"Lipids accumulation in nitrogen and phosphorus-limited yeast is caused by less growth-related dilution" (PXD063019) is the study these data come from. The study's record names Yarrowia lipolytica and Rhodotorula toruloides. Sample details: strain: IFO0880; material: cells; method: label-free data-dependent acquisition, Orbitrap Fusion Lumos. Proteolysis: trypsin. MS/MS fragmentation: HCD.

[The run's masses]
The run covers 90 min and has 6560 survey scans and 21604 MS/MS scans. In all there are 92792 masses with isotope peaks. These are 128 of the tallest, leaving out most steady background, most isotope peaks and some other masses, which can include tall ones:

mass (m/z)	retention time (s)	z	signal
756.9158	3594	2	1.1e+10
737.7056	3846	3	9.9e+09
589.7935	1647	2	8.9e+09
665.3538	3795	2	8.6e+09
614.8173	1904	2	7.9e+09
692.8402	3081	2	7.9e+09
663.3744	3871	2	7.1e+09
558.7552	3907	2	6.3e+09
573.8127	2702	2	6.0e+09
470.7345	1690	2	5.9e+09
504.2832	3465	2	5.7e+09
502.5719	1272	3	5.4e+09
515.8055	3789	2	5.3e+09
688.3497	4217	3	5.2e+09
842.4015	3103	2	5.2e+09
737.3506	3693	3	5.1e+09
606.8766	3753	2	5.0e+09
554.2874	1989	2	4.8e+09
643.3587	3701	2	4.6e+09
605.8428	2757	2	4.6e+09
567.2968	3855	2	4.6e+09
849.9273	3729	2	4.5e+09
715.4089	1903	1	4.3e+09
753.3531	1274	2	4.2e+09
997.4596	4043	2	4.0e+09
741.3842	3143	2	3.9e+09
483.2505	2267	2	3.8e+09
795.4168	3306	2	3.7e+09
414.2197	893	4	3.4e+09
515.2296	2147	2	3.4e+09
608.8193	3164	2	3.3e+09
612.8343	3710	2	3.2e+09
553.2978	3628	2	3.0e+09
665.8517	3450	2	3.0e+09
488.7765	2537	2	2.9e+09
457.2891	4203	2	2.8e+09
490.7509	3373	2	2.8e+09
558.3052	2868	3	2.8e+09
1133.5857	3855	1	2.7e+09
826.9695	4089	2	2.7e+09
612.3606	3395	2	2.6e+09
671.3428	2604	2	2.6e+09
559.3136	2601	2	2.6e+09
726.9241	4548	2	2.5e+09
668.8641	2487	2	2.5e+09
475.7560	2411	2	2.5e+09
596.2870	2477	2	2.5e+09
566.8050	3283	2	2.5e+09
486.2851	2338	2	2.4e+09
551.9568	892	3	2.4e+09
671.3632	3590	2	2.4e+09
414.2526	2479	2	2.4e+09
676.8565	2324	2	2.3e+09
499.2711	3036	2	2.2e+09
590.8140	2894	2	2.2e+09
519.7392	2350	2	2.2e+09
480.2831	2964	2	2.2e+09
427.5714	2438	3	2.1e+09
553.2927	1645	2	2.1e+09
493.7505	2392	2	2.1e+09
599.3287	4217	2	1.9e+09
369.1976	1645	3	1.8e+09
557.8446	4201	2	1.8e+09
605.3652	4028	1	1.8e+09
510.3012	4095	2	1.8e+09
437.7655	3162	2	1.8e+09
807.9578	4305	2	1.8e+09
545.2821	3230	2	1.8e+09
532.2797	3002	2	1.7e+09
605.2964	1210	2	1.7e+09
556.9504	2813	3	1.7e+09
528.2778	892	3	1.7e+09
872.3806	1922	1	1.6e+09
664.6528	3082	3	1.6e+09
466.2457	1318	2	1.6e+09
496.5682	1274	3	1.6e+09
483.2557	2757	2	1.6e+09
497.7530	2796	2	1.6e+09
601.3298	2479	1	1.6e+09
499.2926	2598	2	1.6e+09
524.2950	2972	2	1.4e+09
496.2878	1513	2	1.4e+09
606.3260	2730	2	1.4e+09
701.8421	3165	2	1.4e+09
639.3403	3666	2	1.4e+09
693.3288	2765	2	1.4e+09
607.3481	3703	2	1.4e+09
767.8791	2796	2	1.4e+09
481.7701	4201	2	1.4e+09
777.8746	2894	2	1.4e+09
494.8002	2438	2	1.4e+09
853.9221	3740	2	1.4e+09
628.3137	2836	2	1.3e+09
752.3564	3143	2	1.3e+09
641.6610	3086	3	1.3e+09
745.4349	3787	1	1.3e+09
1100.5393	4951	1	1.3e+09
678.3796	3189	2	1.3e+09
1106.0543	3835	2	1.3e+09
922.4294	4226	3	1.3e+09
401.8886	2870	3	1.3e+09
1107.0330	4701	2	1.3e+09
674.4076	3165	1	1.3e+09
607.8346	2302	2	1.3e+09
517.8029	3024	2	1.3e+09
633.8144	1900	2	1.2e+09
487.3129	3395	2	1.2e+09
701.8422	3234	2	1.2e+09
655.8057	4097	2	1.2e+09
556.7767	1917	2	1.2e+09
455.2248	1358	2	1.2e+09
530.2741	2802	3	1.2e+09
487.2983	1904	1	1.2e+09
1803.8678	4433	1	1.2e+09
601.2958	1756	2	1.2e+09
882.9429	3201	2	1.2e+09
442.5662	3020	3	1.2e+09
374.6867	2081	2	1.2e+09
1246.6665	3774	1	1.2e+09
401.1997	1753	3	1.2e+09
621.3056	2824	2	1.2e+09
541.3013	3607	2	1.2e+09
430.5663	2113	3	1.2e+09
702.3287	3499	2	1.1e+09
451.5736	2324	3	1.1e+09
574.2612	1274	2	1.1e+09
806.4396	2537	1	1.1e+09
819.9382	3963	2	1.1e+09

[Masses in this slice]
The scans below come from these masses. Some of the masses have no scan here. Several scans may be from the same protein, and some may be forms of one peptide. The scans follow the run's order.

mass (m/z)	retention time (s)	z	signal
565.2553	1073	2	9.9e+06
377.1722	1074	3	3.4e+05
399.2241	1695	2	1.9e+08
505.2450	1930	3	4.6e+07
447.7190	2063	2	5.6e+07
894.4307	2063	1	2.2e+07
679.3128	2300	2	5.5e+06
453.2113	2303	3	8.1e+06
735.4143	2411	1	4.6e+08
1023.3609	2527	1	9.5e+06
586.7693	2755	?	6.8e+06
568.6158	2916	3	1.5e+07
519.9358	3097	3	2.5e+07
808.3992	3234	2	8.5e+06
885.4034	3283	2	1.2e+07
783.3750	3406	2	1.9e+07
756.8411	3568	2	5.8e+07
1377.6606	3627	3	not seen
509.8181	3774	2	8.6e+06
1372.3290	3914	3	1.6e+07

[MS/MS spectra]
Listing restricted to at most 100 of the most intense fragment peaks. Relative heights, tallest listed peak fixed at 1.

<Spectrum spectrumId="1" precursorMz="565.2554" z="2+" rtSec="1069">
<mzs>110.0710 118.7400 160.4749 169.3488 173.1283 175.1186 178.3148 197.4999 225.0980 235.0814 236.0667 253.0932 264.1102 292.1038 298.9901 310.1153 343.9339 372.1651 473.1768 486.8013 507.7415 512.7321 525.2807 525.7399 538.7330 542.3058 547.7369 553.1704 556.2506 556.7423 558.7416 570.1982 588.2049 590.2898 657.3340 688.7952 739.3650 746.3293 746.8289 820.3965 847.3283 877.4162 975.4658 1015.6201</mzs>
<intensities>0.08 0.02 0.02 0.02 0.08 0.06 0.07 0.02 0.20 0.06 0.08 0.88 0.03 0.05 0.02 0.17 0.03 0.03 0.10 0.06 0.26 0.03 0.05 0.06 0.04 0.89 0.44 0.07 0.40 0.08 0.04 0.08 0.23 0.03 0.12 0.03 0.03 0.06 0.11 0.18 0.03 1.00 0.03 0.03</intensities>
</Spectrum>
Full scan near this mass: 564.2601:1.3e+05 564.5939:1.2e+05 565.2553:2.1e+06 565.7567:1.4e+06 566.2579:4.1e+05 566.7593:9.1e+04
Matched peaks: 175.12 = y1+ +R, 542.31 = y5+, 657.33 = y6+ +D, 820.40 = y7+ +Y, 877.42 = y8+ +G, 507.74 = y9++ +H, 253.09 = b2+ +DH, 310.12 = b3+ +G, 473.18 = b4+ +Y, 588.20 = b5+ +D, 525.28 = y5-NH3+, 235.08 = b2-H2O+, 292.10 = b3-H2O+, 570.20 = b5-H2O+, 225.10 = a2+, 556.25 = prec-H2O++, 556.74 = prec-NH3++, 110.07 = H immonium
ID: DHGYDPNGVR (confidence 0.99)
Protein: ubiquitinyl hydrolase 1 (AAT19DRAFT_15125, A0A2T0A6B4)

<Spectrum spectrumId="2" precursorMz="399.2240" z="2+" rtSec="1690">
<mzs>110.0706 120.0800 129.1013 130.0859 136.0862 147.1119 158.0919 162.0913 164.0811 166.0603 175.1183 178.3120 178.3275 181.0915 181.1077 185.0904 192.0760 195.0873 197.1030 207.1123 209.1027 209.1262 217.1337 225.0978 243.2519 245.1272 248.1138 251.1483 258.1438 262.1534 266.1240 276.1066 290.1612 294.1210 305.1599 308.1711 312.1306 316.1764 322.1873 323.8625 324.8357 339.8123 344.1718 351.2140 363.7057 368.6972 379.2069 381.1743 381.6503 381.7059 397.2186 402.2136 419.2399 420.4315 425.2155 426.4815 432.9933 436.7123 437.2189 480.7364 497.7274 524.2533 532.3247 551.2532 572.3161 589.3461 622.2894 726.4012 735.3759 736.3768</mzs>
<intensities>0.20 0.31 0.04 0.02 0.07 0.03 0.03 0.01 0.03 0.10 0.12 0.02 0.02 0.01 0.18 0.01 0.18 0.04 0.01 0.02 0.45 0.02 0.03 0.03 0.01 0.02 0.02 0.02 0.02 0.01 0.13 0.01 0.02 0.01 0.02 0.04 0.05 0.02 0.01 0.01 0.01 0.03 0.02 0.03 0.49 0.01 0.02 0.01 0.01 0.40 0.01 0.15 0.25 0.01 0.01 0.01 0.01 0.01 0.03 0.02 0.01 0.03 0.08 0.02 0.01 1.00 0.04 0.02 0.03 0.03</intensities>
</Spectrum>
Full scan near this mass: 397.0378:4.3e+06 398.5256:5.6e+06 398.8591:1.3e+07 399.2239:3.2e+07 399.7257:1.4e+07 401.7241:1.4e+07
Matched peaks: 175.12 = y1+ +R, 322.19 = y2+ +F, 419.24 = y3+ +P, 532.32 = y4+ +I, 589.35 = y5+ +G, 726.40 = y6+ +H, 363.71 = y6++, 209.10 = b2+ +AH, 266.12 = b3+ +G, 379.21 = b4+ +I, 158.09 = y1-NH3+, 305.16 = y2-NH3+, 402.21 = y3-NH3+, 572.32 = y5-NH3+, 248.11 = b3-H2O+, 181.11 = a2+, 351.21 = a4+, 195.09 = int(HG), 217.13 = int(PF-CO), 245.13 = int(PF), 308.17 = int(HGI), 110.07 = H immonium, 120.08 = F immonium
ID: AHGIPFR (confidence 0.95)
Protein: ubiquitinyl hydrolase 1 (AAT19DRAFT_15125, A0A2T0A6B4)

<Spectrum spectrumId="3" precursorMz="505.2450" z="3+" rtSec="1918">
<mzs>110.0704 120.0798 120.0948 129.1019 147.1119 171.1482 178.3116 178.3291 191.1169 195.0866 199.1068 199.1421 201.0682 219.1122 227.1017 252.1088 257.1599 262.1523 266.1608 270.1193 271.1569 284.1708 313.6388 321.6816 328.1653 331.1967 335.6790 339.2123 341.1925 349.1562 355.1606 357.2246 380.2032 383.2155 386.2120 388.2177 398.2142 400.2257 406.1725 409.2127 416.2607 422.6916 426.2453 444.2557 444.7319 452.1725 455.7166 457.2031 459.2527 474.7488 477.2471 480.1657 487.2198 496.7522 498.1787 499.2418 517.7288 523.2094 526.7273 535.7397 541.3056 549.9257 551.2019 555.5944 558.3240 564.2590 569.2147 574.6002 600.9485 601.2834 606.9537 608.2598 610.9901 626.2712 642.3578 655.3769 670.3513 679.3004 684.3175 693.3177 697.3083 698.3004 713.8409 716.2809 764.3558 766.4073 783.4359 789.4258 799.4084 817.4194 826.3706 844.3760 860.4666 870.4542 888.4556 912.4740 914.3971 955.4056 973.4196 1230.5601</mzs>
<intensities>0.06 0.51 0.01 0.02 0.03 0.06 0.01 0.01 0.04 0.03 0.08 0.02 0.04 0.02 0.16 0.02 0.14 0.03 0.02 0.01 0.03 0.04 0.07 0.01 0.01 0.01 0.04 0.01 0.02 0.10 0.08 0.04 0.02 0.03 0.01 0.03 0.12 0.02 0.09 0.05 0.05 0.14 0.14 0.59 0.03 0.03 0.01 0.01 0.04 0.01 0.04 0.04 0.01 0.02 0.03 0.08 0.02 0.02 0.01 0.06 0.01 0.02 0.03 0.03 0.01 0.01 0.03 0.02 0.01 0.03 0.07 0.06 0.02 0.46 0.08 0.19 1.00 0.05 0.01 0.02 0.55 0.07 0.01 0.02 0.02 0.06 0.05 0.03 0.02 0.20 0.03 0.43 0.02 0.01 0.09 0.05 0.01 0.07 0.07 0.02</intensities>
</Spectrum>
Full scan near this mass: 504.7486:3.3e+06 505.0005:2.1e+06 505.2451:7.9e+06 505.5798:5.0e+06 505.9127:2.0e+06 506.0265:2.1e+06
Matched peaks: 147.11 = y1+ +K, 284.17 = y2+ +H, 341.19 = y3+ +G, 398.21 = y4+ +G, 626.27 = y5+ +C(nem), 313.64 = y5++, 697.31 = y6+ +A, 349.16 = y6++, 844.38 = y7+ +F, 422.69 = y7++, 973.42 = y8+ +E, 535.74 = y9++ +P, 357.22 = b3+ +RVT, 444.26 = b4+ +S, 541.31 = b5+ +P, 271.16 = b5++, 670.35 = b6+ +E, 335.68 = b6++, 817.42 = b7+ +F, 409.21 = b7++, 888.46 = b8+ +A, 444.73 = b8++, 1230.56 = b11+ +C(nem)GG, 684.32 = b12++ +H, 129.10 = y1-H2O+, 266.16 = y2-H2O+, 380.20 = y4-H2O+, 955.41 = y8-H2O+, 120.08 = b2-NH3++, 339.21 = b3-H2O+, 426.25 = b4-H2O+, 262.15 = b5-H2O++, 799.41 = b7-H2O+, 870.45 = b8-H2O+, 416.26 = a4+, 642.36 = a6+, 789.43 = a7+, 860.47 = a8+, 499.24 = prec-H2O+++, 191.12 = int(FA-CO), 195.09 = int(GH), 199.11 = int(PE-CO), 219.11 = int(FA), 227.10 = int(PE), 252.11 = int(GGH), 480.17 = int(C(nem)GGH), 110.07 = H immonium
ID: RVTSPEFAC(nem)GGHK (confidence 0.99)
Protein: ubiquitinyl hydrolase 1 (AAT19DRAFT_15125, A0A2T0A6B4)

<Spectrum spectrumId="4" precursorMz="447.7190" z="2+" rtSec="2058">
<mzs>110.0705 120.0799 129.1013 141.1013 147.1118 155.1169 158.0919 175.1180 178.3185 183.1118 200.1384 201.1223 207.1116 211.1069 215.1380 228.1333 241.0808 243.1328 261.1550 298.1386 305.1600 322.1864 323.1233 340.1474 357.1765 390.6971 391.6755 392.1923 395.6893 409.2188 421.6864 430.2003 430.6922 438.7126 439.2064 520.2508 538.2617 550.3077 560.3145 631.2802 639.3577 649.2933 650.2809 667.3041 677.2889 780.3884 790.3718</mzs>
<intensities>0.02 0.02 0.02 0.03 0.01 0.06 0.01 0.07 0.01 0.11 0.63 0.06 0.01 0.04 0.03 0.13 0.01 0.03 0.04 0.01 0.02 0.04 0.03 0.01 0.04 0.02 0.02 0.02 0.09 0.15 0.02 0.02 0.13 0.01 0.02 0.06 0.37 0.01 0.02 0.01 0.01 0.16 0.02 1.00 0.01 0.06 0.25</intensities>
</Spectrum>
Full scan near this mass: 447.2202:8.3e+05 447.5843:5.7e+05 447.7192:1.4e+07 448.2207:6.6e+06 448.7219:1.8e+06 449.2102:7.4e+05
Matched peaks: 175.12 = y1+ +R, 322.19 = y2+ +F, 409.22 = y3+ +S, 538.26 = y4+ +E, 667.30 = y5+ +E, 780.39 = y6+ +L, 390.70 = y6++, 228.13 = b2+ +NL, 357.18 = b3+ +E, 158.09 = y1-NH3+, 305.16 = y2-NH3+, 392.19 = y3-NH3+, 520.25 = y4-H2O+, 649.29 = y5-H2O+, 650.28 = y5-NH3+, 211.11 = b2-NH3+, 340.15 = b3-NH3+, 200.14 = a2+, 438.71 = prec-H2O++, 439.21 = prec-NH3++, 215.14 = int(LE-CO), 243.13 = int(LE), 120.08 = F immonium
ID: NLEESFR (confidence 0.99)
Protein: ubiquitinyl hydrolase 1 (AAT19DRAFT_15125, A0A2T0A6B4)

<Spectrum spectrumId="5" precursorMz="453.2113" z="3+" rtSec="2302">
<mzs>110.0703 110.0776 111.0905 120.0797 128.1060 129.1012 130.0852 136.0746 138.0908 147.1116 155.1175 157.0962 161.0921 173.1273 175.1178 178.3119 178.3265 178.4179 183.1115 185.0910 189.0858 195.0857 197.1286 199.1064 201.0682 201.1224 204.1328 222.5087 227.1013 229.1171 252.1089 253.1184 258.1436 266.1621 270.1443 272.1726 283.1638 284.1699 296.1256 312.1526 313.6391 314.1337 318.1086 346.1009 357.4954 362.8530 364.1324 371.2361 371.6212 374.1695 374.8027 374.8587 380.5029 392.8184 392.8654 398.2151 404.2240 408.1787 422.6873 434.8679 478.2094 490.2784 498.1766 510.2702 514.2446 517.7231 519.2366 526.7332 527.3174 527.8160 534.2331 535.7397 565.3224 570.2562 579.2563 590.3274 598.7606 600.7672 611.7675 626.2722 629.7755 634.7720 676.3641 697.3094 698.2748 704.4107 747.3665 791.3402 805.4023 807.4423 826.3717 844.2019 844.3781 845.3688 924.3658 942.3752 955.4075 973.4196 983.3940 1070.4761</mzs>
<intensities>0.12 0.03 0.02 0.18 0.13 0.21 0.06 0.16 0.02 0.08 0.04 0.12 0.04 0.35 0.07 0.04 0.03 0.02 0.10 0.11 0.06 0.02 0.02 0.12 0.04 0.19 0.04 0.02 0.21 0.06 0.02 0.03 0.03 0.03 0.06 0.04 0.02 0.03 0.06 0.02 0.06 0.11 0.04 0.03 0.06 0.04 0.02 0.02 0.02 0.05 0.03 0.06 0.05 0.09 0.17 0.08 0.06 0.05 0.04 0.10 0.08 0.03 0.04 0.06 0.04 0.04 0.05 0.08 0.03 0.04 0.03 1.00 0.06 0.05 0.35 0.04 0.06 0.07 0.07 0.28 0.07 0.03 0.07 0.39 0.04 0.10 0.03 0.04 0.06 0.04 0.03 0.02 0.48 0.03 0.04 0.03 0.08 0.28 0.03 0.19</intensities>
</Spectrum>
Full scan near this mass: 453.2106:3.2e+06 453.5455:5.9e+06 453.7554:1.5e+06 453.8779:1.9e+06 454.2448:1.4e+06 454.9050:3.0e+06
Compared with scan 3, the neutral mass is about 156.10 Da lighter. Recurring here: that scan's y4+, y5+, y5++, y6+, y7+, y7++, y8+ and y9++. Moved by the same mass: scan 3's b3+ to 201.12 (b2+ here).
Matched peaks: 147.11 = y1+ +K, 284.17 = y2+ +H, 398.22 = y4+ +GG, 626.27 = y5+ +C(nem), 313.64 = y5++, 697.31 = y6+ +A, 844.38 = y7+ +F, 422.69 = y7++, 973.42 = y8+ +E, 1070.48 = y9+ +P, 535.74 = y9++, 357.50 = y9+++, 579.26 = y10++ +S, 629.78 = y11++ +T, 201.12 = b2+ +VT, 129.10 = y1-H2O+, 130.09 = y1-NH3+, 266.16 = y2-H2O+, 955.41 = y8-H2O+, 478.21 = y8-H2O++, 526.73 = y9-H2O++, 570.26 = y10-H2O++, 183.11 = b2-H2O+, 270.14 = b3-H2O+, 173.13 = a2+, 157.10 = int(SP-CO), 161.09 = int(TS-CO), 185.09 = int(SP), 189.09 = int(TS), 195.09 = int(GH), 199.11 = int(PE-CO), 227.10 = int(PE), 252.11 = int(GGH), 296.13 = int(SPE-H2O), 314.13 = int(SPE), 374.17 = int(PEF), 110.07 = H immonium, 120.08 = F immonium
ID: VTSPEFAC(nem)GGHK (confidence 0.99)
Protein: ubiquitinyl hydrolase 1 (AAT19DRAFT_15125, A0A2T0A6B4)

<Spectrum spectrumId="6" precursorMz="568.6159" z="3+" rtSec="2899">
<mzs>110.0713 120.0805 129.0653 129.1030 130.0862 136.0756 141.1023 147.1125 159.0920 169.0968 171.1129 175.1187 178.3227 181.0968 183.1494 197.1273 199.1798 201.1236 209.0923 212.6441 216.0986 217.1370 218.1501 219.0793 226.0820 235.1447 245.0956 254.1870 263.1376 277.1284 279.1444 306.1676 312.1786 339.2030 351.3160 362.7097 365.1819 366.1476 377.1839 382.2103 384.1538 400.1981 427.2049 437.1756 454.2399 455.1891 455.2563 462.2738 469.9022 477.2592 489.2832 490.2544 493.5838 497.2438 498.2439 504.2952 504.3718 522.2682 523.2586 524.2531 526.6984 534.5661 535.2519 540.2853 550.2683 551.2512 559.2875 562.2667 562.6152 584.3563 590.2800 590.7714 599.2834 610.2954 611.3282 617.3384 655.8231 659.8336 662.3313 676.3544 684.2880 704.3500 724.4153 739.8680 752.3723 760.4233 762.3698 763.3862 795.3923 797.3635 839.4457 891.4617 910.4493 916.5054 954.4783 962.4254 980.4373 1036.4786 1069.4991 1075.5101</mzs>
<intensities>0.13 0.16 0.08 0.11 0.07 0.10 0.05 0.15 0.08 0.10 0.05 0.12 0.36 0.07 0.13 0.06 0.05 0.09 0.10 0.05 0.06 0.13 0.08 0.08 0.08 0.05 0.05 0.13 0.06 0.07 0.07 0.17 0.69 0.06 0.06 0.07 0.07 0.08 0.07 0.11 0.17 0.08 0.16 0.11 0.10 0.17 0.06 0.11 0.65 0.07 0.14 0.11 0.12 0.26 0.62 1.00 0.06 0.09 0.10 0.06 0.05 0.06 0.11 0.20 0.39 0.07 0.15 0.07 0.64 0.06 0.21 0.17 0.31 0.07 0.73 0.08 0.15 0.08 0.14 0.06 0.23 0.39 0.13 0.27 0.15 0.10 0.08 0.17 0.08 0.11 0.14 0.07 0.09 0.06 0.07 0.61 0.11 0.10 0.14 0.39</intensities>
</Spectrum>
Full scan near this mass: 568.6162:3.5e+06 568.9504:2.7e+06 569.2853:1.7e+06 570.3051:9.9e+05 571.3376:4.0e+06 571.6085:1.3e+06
Matched peaks: 175.12 = y1+ +R, 312.18 = y2+ +H, 427.20 = y3+ +D, 498.24 = y4+ +A, 611.33 = y5+ +L, 306.17 = y5++, 724.42 = y6+ +I, 362.71 = y6++, 839.45 = y7+ +D, 1069.50 = y9+ +DD, 535.25 = y9++, 599.28 = y10++ +Q, 655.82 = y11++ +I, 704.35 = y12++ +P, 469.90 = y12+++, 739.87 = y13++ +A, 493.58 = y13+++, 980.44 = b9+, 590.28 = y10-H2O++, 590.77 = y10-NH3++, 209.09 = b2-NH3+, 279.14 = b3-H2O+, 377.18 = b4-NH3+, 489.28 = b5-H2O+, 617.34 = b6-H2O+, 962.43 = b9-H2O+, 1075.51 = b10-H2O+, 562.62 = prec-H2O+++, 141.10 = int(PA-CO), 169.10 = int(PA), 339.20 = int(PIQ), 684.29 = int(PIQDDD), 110.07 = H immonium
ID: QPAPIQDDDILADHR (confidence 0.99)
Protein: ubiquitinyl hydrolase 1 (AAT19DRAFT_15125, A0A2T0A6B4)

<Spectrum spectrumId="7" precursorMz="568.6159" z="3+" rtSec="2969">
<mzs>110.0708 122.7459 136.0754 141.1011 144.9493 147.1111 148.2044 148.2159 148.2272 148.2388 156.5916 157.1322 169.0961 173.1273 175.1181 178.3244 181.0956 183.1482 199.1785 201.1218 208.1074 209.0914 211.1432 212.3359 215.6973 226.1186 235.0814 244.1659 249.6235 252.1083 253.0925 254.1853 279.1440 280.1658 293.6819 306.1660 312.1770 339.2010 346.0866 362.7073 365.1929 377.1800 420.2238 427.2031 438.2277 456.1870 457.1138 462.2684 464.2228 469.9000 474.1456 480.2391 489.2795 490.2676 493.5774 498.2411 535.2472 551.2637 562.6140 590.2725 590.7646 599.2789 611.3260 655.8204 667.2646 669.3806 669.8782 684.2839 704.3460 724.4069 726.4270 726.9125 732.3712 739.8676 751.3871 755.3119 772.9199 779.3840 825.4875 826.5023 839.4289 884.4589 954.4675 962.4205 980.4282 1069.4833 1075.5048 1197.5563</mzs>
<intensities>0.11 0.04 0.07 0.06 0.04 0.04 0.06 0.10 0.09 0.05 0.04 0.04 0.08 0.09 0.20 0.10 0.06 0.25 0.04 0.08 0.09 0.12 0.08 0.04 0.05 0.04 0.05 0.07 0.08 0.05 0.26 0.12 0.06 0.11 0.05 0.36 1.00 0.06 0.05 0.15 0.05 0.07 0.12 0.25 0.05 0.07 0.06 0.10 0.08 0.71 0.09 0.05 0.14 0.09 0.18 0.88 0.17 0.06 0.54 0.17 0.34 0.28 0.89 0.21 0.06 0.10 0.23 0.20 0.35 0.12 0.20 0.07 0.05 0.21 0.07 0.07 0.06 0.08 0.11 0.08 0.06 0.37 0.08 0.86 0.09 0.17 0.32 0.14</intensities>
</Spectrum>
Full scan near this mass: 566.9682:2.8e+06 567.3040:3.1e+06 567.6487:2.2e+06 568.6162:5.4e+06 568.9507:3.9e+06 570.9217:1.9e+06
The same precursor as scan 6. The peaks in common include that scan's y9+, y9++, y10++, y11++, y12++, y12+++, y13++ and y13+++.
Matched peaks: 175.12 = y1+ +R, 312.18 = y2+ +H, 156.59 = y2++, 427.20 = y3+ +D, 498.24 = y4+ +A, 249.62 = y4++, 611.33 = y5+ +L, 306.17 = y5++, 724.41 = y6+ +I, 362.71 = y6++, 839.43 = y7+ +D, 420.22 = y7++, 954.47 = y8+ +D, 1069.48 = y9+ +D, 535.25 = y9++, 1197.56 = y10+ +Q, 599.28 = y10++, 655.82 = y11++ +I, 704.35 = y12++ +P, 469.90 = y12+++, 739.87 = y13++ +A, 493.58 = y13+++, 226.12 = b2+ +QP, 980.43 = b9+, 590.27 = y10-H2O++, 590.76 = y10-NH3++, 779.38 = y14-H2O++, 208.11 = b2-H2O+, 209.09 = b2-NH3+, 279.14 = b3-H2O+, 377.18 = b4-NH3+, 489.28 = b5-H2O+, 490.27 = b5-NH3+, 732.37 = b7-H2O+, 962.42 = b9-H2O+, 1075.50 = b10-H2O+, 562.61 = prec-H2O+++, 141.10 = int(PA-CO), 169.10 = int(PA), 183.15 = int(PI-CO), 211.14 = int(PI), 253.09 = int(DH), 339.20 = int(PIQ), 346.09 = int(DDD), 474.15 = int(QDDD), 684.28 = int(PIQDDD), 110.07 = H immonium
ID: QPAPIQDDDILADHR (confidence 0.99)
Protein: ubiquitinyl hydrolase 1 (AAT19DRAFT_15125, A0A2T0A6B4)

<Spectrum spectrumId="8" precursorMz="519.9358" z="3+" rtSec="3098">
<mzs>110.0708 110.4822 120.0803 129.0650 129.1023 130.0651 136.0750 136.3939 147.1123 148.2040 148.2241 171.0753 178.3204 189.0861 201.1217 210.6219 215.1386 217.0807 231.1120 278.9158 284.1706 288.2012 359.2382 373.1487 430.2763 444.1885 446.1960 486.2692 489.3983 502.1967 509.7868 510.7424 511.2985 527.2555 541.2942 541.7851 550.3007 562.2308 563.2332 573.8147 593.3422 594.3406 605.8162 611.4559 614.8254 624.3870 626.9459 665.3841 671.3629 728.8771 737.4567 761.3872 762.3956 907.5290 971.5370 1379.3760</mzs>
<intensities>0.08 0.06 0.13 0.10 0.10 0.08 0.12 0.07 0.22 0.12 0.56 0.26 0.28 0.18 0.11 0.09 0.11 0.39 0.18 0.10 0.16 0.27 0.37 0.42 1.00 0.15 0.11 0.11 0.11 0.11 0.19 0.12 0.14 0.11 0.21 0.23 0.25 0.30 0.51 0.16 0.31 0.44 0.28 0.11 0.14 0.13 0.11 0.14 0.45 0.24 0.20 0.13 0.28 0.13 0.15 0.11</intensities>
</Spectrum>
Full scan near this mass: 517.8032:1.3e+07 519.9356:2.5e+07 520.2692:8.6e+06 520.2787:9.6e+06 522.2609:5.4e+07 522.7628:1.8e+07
Matched peaks: 147.11 = y1+ +K, 284.17 = y2+ +H, 511.30 = y4+ +NL, 624.39 = y5+ +L, 737.46 = y6+ +L, 971.54 = y8+ +SM(ox), 486.27 = y8++, 550.30 = y9++ +Q, 614.83 = y10++ +E, 671.36 = y11++ +L, 728.88 = y12++ +D, 217.08 = b2+ +TD, 129.10 = y1-H2O+, 907.53 = y8-CH4SO+, 541.29 = y9-H2O++, 541.79 = y9-NH3++, 605.82 = y10-H2O++, 189.09 = a2+, 110.07 = H immonium
ID: TDLEQSM(ox)LLNLHK (confidence 0.99)
Protein: RHTO0S29e01200g1_1 (RHTO0S_29e01200g, A0A061BI74)

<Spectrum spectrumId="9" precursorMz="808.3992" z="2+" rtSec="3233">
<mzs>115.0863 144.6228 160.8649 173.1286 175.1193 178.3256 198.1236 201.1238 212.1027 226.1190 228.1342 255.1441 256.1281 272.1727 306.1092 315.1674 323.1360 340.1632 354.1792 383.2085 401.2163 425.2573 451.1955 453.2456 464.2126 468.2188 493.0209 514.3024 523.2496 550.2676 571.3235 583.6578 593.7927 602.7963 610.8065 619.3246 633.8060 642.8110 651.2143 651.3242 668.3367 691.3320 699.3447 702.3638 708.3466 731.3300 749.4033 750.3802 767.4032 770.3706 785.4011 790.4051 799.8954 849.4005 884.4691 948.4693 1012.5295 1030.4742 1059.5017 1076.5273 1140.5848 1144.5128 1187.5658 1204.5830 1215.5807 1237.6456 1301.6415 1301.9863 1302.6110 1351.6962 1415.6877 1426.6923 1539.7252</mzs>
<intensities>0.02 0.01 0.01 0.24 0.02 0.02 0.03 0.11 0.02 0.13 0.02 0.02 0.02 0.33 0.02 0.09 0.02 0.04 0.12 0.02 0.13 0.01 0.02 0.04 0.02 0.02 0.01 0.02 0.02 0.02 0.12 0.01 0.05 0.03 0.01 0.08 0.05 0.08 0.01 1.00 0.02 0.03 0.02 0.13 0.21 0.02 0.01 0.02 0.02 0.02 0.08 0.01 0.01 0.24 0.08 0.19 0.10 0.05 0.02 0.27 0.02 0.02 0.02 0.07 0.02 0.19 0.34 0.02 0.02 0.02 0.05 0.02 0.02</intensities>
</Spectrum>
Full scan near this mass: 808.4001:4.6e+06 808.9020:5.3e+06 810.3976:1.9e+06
Matched peaks: 175.12 = y1+ +R, 272.17 = y2+ +P, 401.22 = y3+ +E, 514.30 = y4+ +I, 571.32 = y5+ +G, 702.36 = y6+ +M, 849.40 = y7+ +M(ox), 948.47 = y8+ +V, 1076.53 = y9+ +Q, 1204.58 = y10+ +Q, 602.80 = y10++, 1301.64 = y11+ +P, 651.32 = y11++, 1415.69 = y12+ +N, 708.35 = y12++, 201.12 = b2+ +SI, 315.17 = b3+ +N, 668.34 = b6+ +PQQ, 767.40 = b7+ +V, 1215.58 = b11+, 255.14 = y2-NH3+, 383.21 = y3-H2O+, 785.40 = y7-CH4SO+, 884.47 = y8-CH4SO+, 1012.53 = y9-CH4SO+, 1059.50 = y9-NH3+, 1140.58 = y10-CH4SO+, 1187.57 = y10-NH3+, 593.79 = y10-H2O++, 1237.65 = y11-CH4SO+, 619.32 = y11-CH4SO++, 642.81 = y11-NH3++, 699.34 = y12-H2O++, 523.25 = b5-NH3+, 749.40 = b7-H2O+, 750.38 = b7-NH3+, 173.13 = a2+, 799.90 = prec-NH3++, 198.12 = int(PQ-CO), 212.10 = int(NP), 226.12 = int(PQ), 228.13 = int(IN), 340.16 = int(NPQ), 354.18 = int(PQQ), 453.25 = int(INPQ), 468.22 = int(NPQQ), 731.33 = int(PQQVM(ox)M)
ID: SINPQQVM(ox)MGIEPR (confidence 0.95)
Protein: RHTO0S29e01200g1_1 (RHTO0S_29e01200g, A0A061BI74)

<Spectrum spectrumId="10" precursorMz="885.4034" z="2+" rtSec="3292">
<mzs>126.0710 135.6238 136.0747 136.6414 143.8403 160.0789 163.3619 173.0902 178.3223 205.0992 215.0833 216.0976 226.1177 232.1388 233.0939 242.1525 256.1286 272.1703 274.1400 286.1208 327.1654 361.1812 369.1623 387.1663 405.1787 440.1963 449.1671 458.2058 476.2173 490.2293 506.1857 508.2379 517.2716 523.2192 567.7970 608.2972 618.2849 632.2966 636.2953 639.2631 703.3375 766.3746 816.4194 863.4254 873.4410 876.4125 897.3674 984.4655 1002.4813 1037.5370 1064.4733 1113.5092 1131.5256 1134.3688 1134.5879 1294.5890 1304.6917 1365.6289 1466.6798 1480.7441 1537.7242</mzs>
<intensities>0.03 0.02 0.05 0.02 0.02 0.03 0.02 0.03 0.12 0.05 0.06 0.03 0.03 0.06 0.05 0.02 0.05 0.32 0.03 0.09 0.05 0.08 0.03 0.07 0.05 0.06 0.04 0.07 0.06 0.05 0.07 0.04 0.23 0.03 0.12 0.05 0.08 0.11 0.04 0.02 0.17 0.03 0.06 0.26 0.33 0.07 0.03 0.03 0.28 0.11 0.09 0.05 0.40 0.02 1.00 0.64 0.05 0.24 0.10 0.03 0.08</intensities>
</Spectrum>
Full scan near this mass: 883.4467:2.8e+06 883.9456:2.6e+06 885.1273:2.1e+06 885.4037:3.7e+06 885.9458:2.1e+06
Matched peaks: 232.14 = y2+ +GR, 361.18 = y3+ +E, 517.27 = y5+ +GV, 632.30 = y6+ +D, 703.34 = y7+ +A, 816.42 = y8+ +L, 873.44 = y9+ +G, 1002.48 = y10+ +E, 1131.53 = y11+ +E, 1294.59 = y12+ +Y, 1365.63 = y13+ +A, 1466.68 = y14+ +T, 1537.72 = y15+ +A, 233.09 = b2+ +MT, 405.18 = b4+ +AT, 476.22 = b5+ +A, 897.37 = b8+ +YEE, 984.47 = y10-H2O+, 1113.51 = y11-H2O+, 215.08 = b2-H2O+, 286.12 = b3-H2O+, 387.17 = b4-H2O+, 458.21 = b5-H2O+, 205.10 = a2+, 173.09 = int(TA), 256.13 = int(TAT-H2O), 274.14 = int(TAT), 136.07 = Y immonium
ID: MTATAYEEGLADGVEGR (confidence 0.99)
Protein: Uncharacterized protein (FGENESH: predicted gene_6.230, A0A0K3CFU9)

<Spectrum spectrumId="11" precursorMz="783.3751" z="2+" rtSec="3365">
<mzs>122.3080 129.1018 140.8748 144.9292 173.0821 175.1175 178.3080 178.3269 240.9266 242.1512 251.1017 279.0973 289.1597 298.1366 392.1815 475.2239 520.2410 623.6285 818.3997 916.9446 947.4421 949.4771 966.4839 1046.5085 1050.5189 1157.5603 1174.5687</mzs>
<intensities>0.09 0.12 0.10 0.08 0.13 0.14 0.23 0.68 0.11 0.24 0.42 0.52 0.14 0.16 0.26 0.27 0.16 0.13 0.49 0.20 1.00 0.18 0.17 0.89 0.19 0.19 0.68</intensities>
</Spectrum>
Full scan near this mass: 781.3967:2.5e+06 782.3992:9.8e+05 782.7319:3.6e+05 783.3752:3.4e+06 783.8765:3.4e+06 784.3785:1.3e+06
Matched peaks: 175.12 = y1+ +R, 289.16 = y2+ +N, 475.22 = y4+ +GE, 818.40 = y7+ +TLE, 947.44 = y8+ +E, 1046.51 = y9+ +V, 1174.57 = y10+ +Q, 279.10 = b2+ +DY, 392.18 = b3+ +I, 520.24 = b4+ +Q, 251.10 = a2+, 242.15 = int(IQ)
ID: DYIQVETLEGENR (confidence 0.99)
Protein: ubiquitinyl hydrolase 1 (AAT19DRAFT_15125, A0A2T0A6B4)

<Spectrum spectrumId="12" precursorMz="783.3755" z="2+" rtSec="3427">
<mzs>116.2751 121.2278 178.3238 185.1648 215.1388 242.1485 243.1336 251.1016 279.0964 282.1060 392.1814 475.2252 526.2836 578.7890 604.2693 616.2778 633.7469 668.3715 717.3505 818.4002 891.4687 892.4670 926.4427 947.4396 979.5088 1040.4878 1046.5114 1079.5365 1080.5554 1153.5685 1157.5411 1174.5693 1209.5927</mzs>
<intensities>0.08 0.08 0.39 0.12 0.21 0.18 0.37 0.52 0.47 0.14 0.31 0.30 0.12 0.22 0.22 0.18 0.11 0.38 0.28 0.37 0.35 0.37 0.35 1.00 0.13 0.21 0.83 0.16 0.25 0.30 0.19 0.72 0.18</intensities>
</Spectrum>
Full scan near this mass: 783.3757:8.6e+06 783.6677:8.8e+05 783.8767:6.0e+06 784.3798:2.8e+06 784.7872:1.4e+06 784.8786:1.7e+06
The same precursor as scan 11. Recurring here: scan 11's b2+, b3+, y4+, y7+, y8+, y9+ and y10+.
Matched peaks: 475.23 = y4+, 604.27 = y5+ +E, 717.35 = y6+ +L, 818.40 = y7+ +T, 947.44 = y8+ +E, 1046.51 = y9+ +V, 1174.57 = y10+ +Q, 279.10 = b2+ +DY, 392.18 = b3+ +I, 1157.54 = y10-NH3+, 578.79 = y10-H2O++, 251.10 = a2+, 215.14 = int(TL), 242.15 = int(IQ), 243.13 = int(LE)
ID: DYIQVETLEGENR (confidence 0.99)
Protein: ubiquitinyl hydrolase 1 (AAT19DRAFT_15125, A0A2T0A6B4)

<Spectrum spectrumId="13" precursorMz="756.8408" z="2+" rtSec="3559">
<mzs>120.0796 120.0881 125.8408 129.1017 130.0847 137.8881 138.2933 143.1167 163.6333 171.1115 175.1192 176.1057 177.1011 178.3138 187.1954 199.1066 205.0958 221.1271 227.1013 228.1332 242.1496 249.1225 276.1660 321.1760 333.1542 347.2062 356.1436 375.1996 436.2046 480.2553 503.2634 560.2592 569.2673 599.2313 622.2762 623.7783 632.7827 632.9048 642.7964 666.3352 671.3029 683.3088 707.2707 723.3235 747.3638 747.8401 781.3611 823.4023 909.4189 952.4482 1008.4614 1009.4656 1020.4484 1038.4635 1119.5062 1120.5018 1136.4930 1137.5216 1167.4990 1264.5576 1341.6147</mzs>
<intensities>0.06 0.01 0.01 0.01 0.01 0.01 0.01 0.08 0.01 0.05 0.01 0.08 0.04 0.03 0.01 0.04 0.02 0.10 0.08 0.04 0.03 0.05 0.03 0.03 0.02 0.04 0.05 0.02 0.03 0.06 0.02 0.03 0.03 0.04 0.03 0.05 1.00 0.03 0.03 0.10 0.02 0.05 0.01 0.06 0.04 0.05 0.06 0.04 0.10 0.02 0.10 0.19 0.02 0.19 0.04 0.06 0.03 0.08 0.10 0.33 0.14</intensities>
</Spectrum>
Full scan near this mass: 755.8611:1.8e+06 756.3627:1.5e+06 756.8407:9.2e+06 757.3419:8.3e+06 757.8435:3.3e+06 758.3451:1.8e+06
Matched peaks: 175.12 = y1+ +R, 276.17 = y2+ +T, 480.26 = y4+ +GF, 666.34 = y5+ +W, 781.36 = y6+ +D, 909.42 = y7+ +Q, 1038.46 = y8+ +E, 1167.50 = y9+ +E, 1264.56 = y10+ +P, 632.78 = y10++, 683.31 = y11++ +T, 249.12 = b2+ +FT, 1020.45 = y8-H2O+, 623.78 = y10-H2O++, 221.13 = a2+, 747.84 = prec-H2O++, 171.11 = int(TP-CO), 177.10 = int(GF-CO), 199.11 = int(TP), 205.10 = int(GF), 227.10 = int(PE), 356.14 = int(PEE), 599.23 = int(PEEQD), 120.08 = F immonium
ID: FTPEEQDWGFTR (confidence 0.99)
Protein: ubiquitinyl hydrolase 1 (AAT19DRAFT_15125, A0A2T0A6B4)

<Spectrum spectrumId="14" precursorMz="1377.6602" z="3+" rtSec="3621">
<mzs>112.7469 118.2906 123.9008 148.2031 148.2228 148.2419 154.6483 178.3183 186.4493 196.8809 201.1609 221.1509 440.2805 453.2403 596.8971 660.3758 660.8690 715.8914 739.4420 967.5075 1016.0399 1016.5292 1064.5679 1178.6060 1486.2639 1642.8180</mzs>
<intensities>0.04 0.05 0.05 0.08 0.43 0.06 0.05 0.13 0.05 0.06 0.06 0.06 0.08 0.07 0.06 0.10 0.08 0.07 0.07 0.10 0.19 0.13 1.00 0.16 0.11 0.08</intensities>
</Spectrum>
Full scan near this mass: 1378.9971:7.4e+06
Matched peaks: 440.28 = y4+, 660.38 = y12++, 967.51 = y17++, 1016.04 = y18++ +P, 1064.57 = y19++ +P, 1178.61 = y21++ +PM, 1642.82 = y31++, 715.89 = y13-NH3++, 453.24 = b4-H2O+
ID: EVLEDNFGGEAPM(ox)ANGQPMPPPNFQQPQQQGVNKPPVK (confidence 0.60)
Protein: ubiquitinyl hydrolase 1 (AAT19DRAFT_15125, A0A2T0A6B4), if the peptide is right

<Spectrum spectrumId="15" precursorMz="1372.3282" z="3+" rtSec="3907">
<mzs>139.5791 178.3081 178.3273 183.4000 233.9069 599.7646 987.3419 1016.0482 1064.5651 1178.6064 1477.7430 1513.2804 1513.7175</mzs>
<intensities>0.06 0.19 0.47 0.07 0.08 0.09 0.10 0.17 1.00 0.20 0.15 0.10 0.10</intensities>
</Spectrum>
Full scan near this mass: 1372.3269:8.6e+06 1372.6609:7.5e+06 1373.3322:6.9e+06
Matched peaks: 1016.05 = y18++, 1064.57 = y19++ +P, 1178.61 = y21++ +PM, 1477.74 = y27++, 1513.28 = y28++ +A
ID: EVLEDNFGGEAPMANGQPMPPPNFQQPQQQGVNKPPVK (confidence 0.60)
Protein: ubiquitinyl hydrolase 1 (AAT19DRAFT_15125, A0A2T0A6B4), if the peptide is right

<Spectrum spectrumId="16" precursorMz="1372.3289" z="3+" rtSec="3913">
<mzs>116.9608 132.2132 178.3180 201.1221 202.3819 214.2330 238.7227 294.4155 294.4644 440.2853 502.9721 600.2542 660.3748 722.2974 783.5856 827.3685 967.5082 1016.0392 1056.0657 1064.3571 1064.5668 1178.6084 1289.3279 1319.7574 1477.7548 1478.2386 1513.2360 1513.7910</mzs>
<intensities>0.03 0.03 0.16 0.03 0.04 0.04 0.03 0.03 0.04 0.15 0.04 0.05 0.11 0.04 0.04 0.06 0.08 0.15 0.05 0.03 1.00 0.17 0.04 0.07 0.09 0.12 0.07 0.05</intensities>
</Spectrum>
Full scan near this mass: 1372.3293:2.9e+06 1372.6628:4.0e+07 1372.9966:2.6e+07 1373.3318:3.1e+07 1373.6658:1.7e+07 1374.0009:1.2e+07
Matched peaks: 440.29 = y4+, 1319.76 = y12+, 660.37 = y12++, 967.51 = y17++, 1016.04 = y18++ +P, 1064.57 = y19++ +P, 1178.61 = y21++ +PM, 1477.75 = y27++, 1513.24 = y28++ +A, 1056.07 = y19-NH3++, 201.12 = a2+
ID: EVLEDNFGGEAPMANGQPMPPPNFQQPQQQGVNKPPVK (confidence 0.60)
Protein: ubiquitinyl hydrolase 1 (AAT19DRAFT_15125, A0A2T0A6B4), if the peptide is right

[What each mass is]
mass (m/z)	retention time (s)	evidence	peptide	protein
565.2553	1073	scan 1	DHGYDPNGVR	ubiquitinyl hydrolase 1 (A0A2T0A6B4)
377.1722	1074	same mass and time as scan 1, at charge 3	DHGYDPNGVR	ubiquitinyl hydrolase 1 (A0A2T0A6B4)
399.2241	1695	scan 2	AHGIPFR	ubiquitinyl hydrolase 1 (A0A2T0A6B4)
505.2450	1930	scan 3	RVTSPEFAC(nem)GGHK	ubiquitinyl hydrolase 1 (A0A2T0A6B4)
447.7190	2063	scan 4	NLEESFR	ubiquitinyl hydrolase 1 (A0A2T0A6B4)
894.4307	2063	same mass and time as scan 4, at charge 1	NLEESFR	ubiquitinyl hydrolase 1 (A0A2T0A6B4)
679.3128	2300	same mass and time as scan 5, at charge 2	VTSPEFAC(nem)GGHK	ubiquitinyl hydrolase 1 (A0A2T0A6B4)
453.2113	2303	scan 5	VTSPEFAC(nem)GGHK	ubiquitinyl hydrolase 1 (A0A2T0A6B4)
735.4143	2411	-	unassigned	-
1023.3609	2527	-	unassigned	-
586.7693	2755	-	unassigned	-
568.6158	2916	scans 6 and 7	QPAPIQDDDILADHR	ubiquitinyl hydrolase 1 (A0A2T0A6B4)
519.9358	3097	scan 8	TDLEQSM(ox)LLNLHK	RHTO0S29e01200g1_1 (A0A061BI74)
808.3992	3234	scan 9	SINPQQVM(ox)MGIEPR	RHTO0S29e01200g1_1 (A0A061BI74)
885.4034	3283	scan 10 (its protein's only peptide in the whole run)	MTATAYEEGLADGVEGR	Uncharacterized protein (A0A0K3CFU9) (rests on one peptide)
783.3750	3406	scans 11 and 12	DYIQVETLEGENR	ubiquitinyl hydrolase 1 (A0A2T0A6B4)
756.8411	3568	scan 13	FTPEEQDWGFTR	ubiquitinyl hydrolase 1 (A0A2T0A6B4)
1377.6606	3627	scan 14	EVLEDNFGGEAPM(ox)ANGQPMPPPNFQQPQQQGVNKPPVK (uncertain)	ubiquitinyl hydrolase 1 (A0A2T0A6B4), if the peptide is right
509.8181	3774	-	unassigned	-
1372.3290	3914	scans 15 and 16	EVLEDNFGGEAPMANGQPMPPPNFQQPQQQGVNKPPVK (uncertain)	ubiquitinyl hydrolase 1 (A0A2T0A6B4), if the peptide is right

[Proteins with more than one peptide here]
- Scans 1, 2, 3, 4, 5, 6, 7, 11, 12 and 13: 8 peptides of ubiquitinyl hydrolase 1 (AAT19DRAFT_15125, A0A2T0A6B4). These scans cover residues 103-115, 177-188, 388-407, 672-681, 1077-1083 and 1125-1139 of its 1166 residues. Scans 14, 15 and 16 may belong here too.
- Scans 8 and 9: 2 peptides of RHTO0S29e01200g1_1 (RHTO0S_29e01200g, A0A061BI74). These scans cover residues 166-179 and 214-226 of its 313 residues.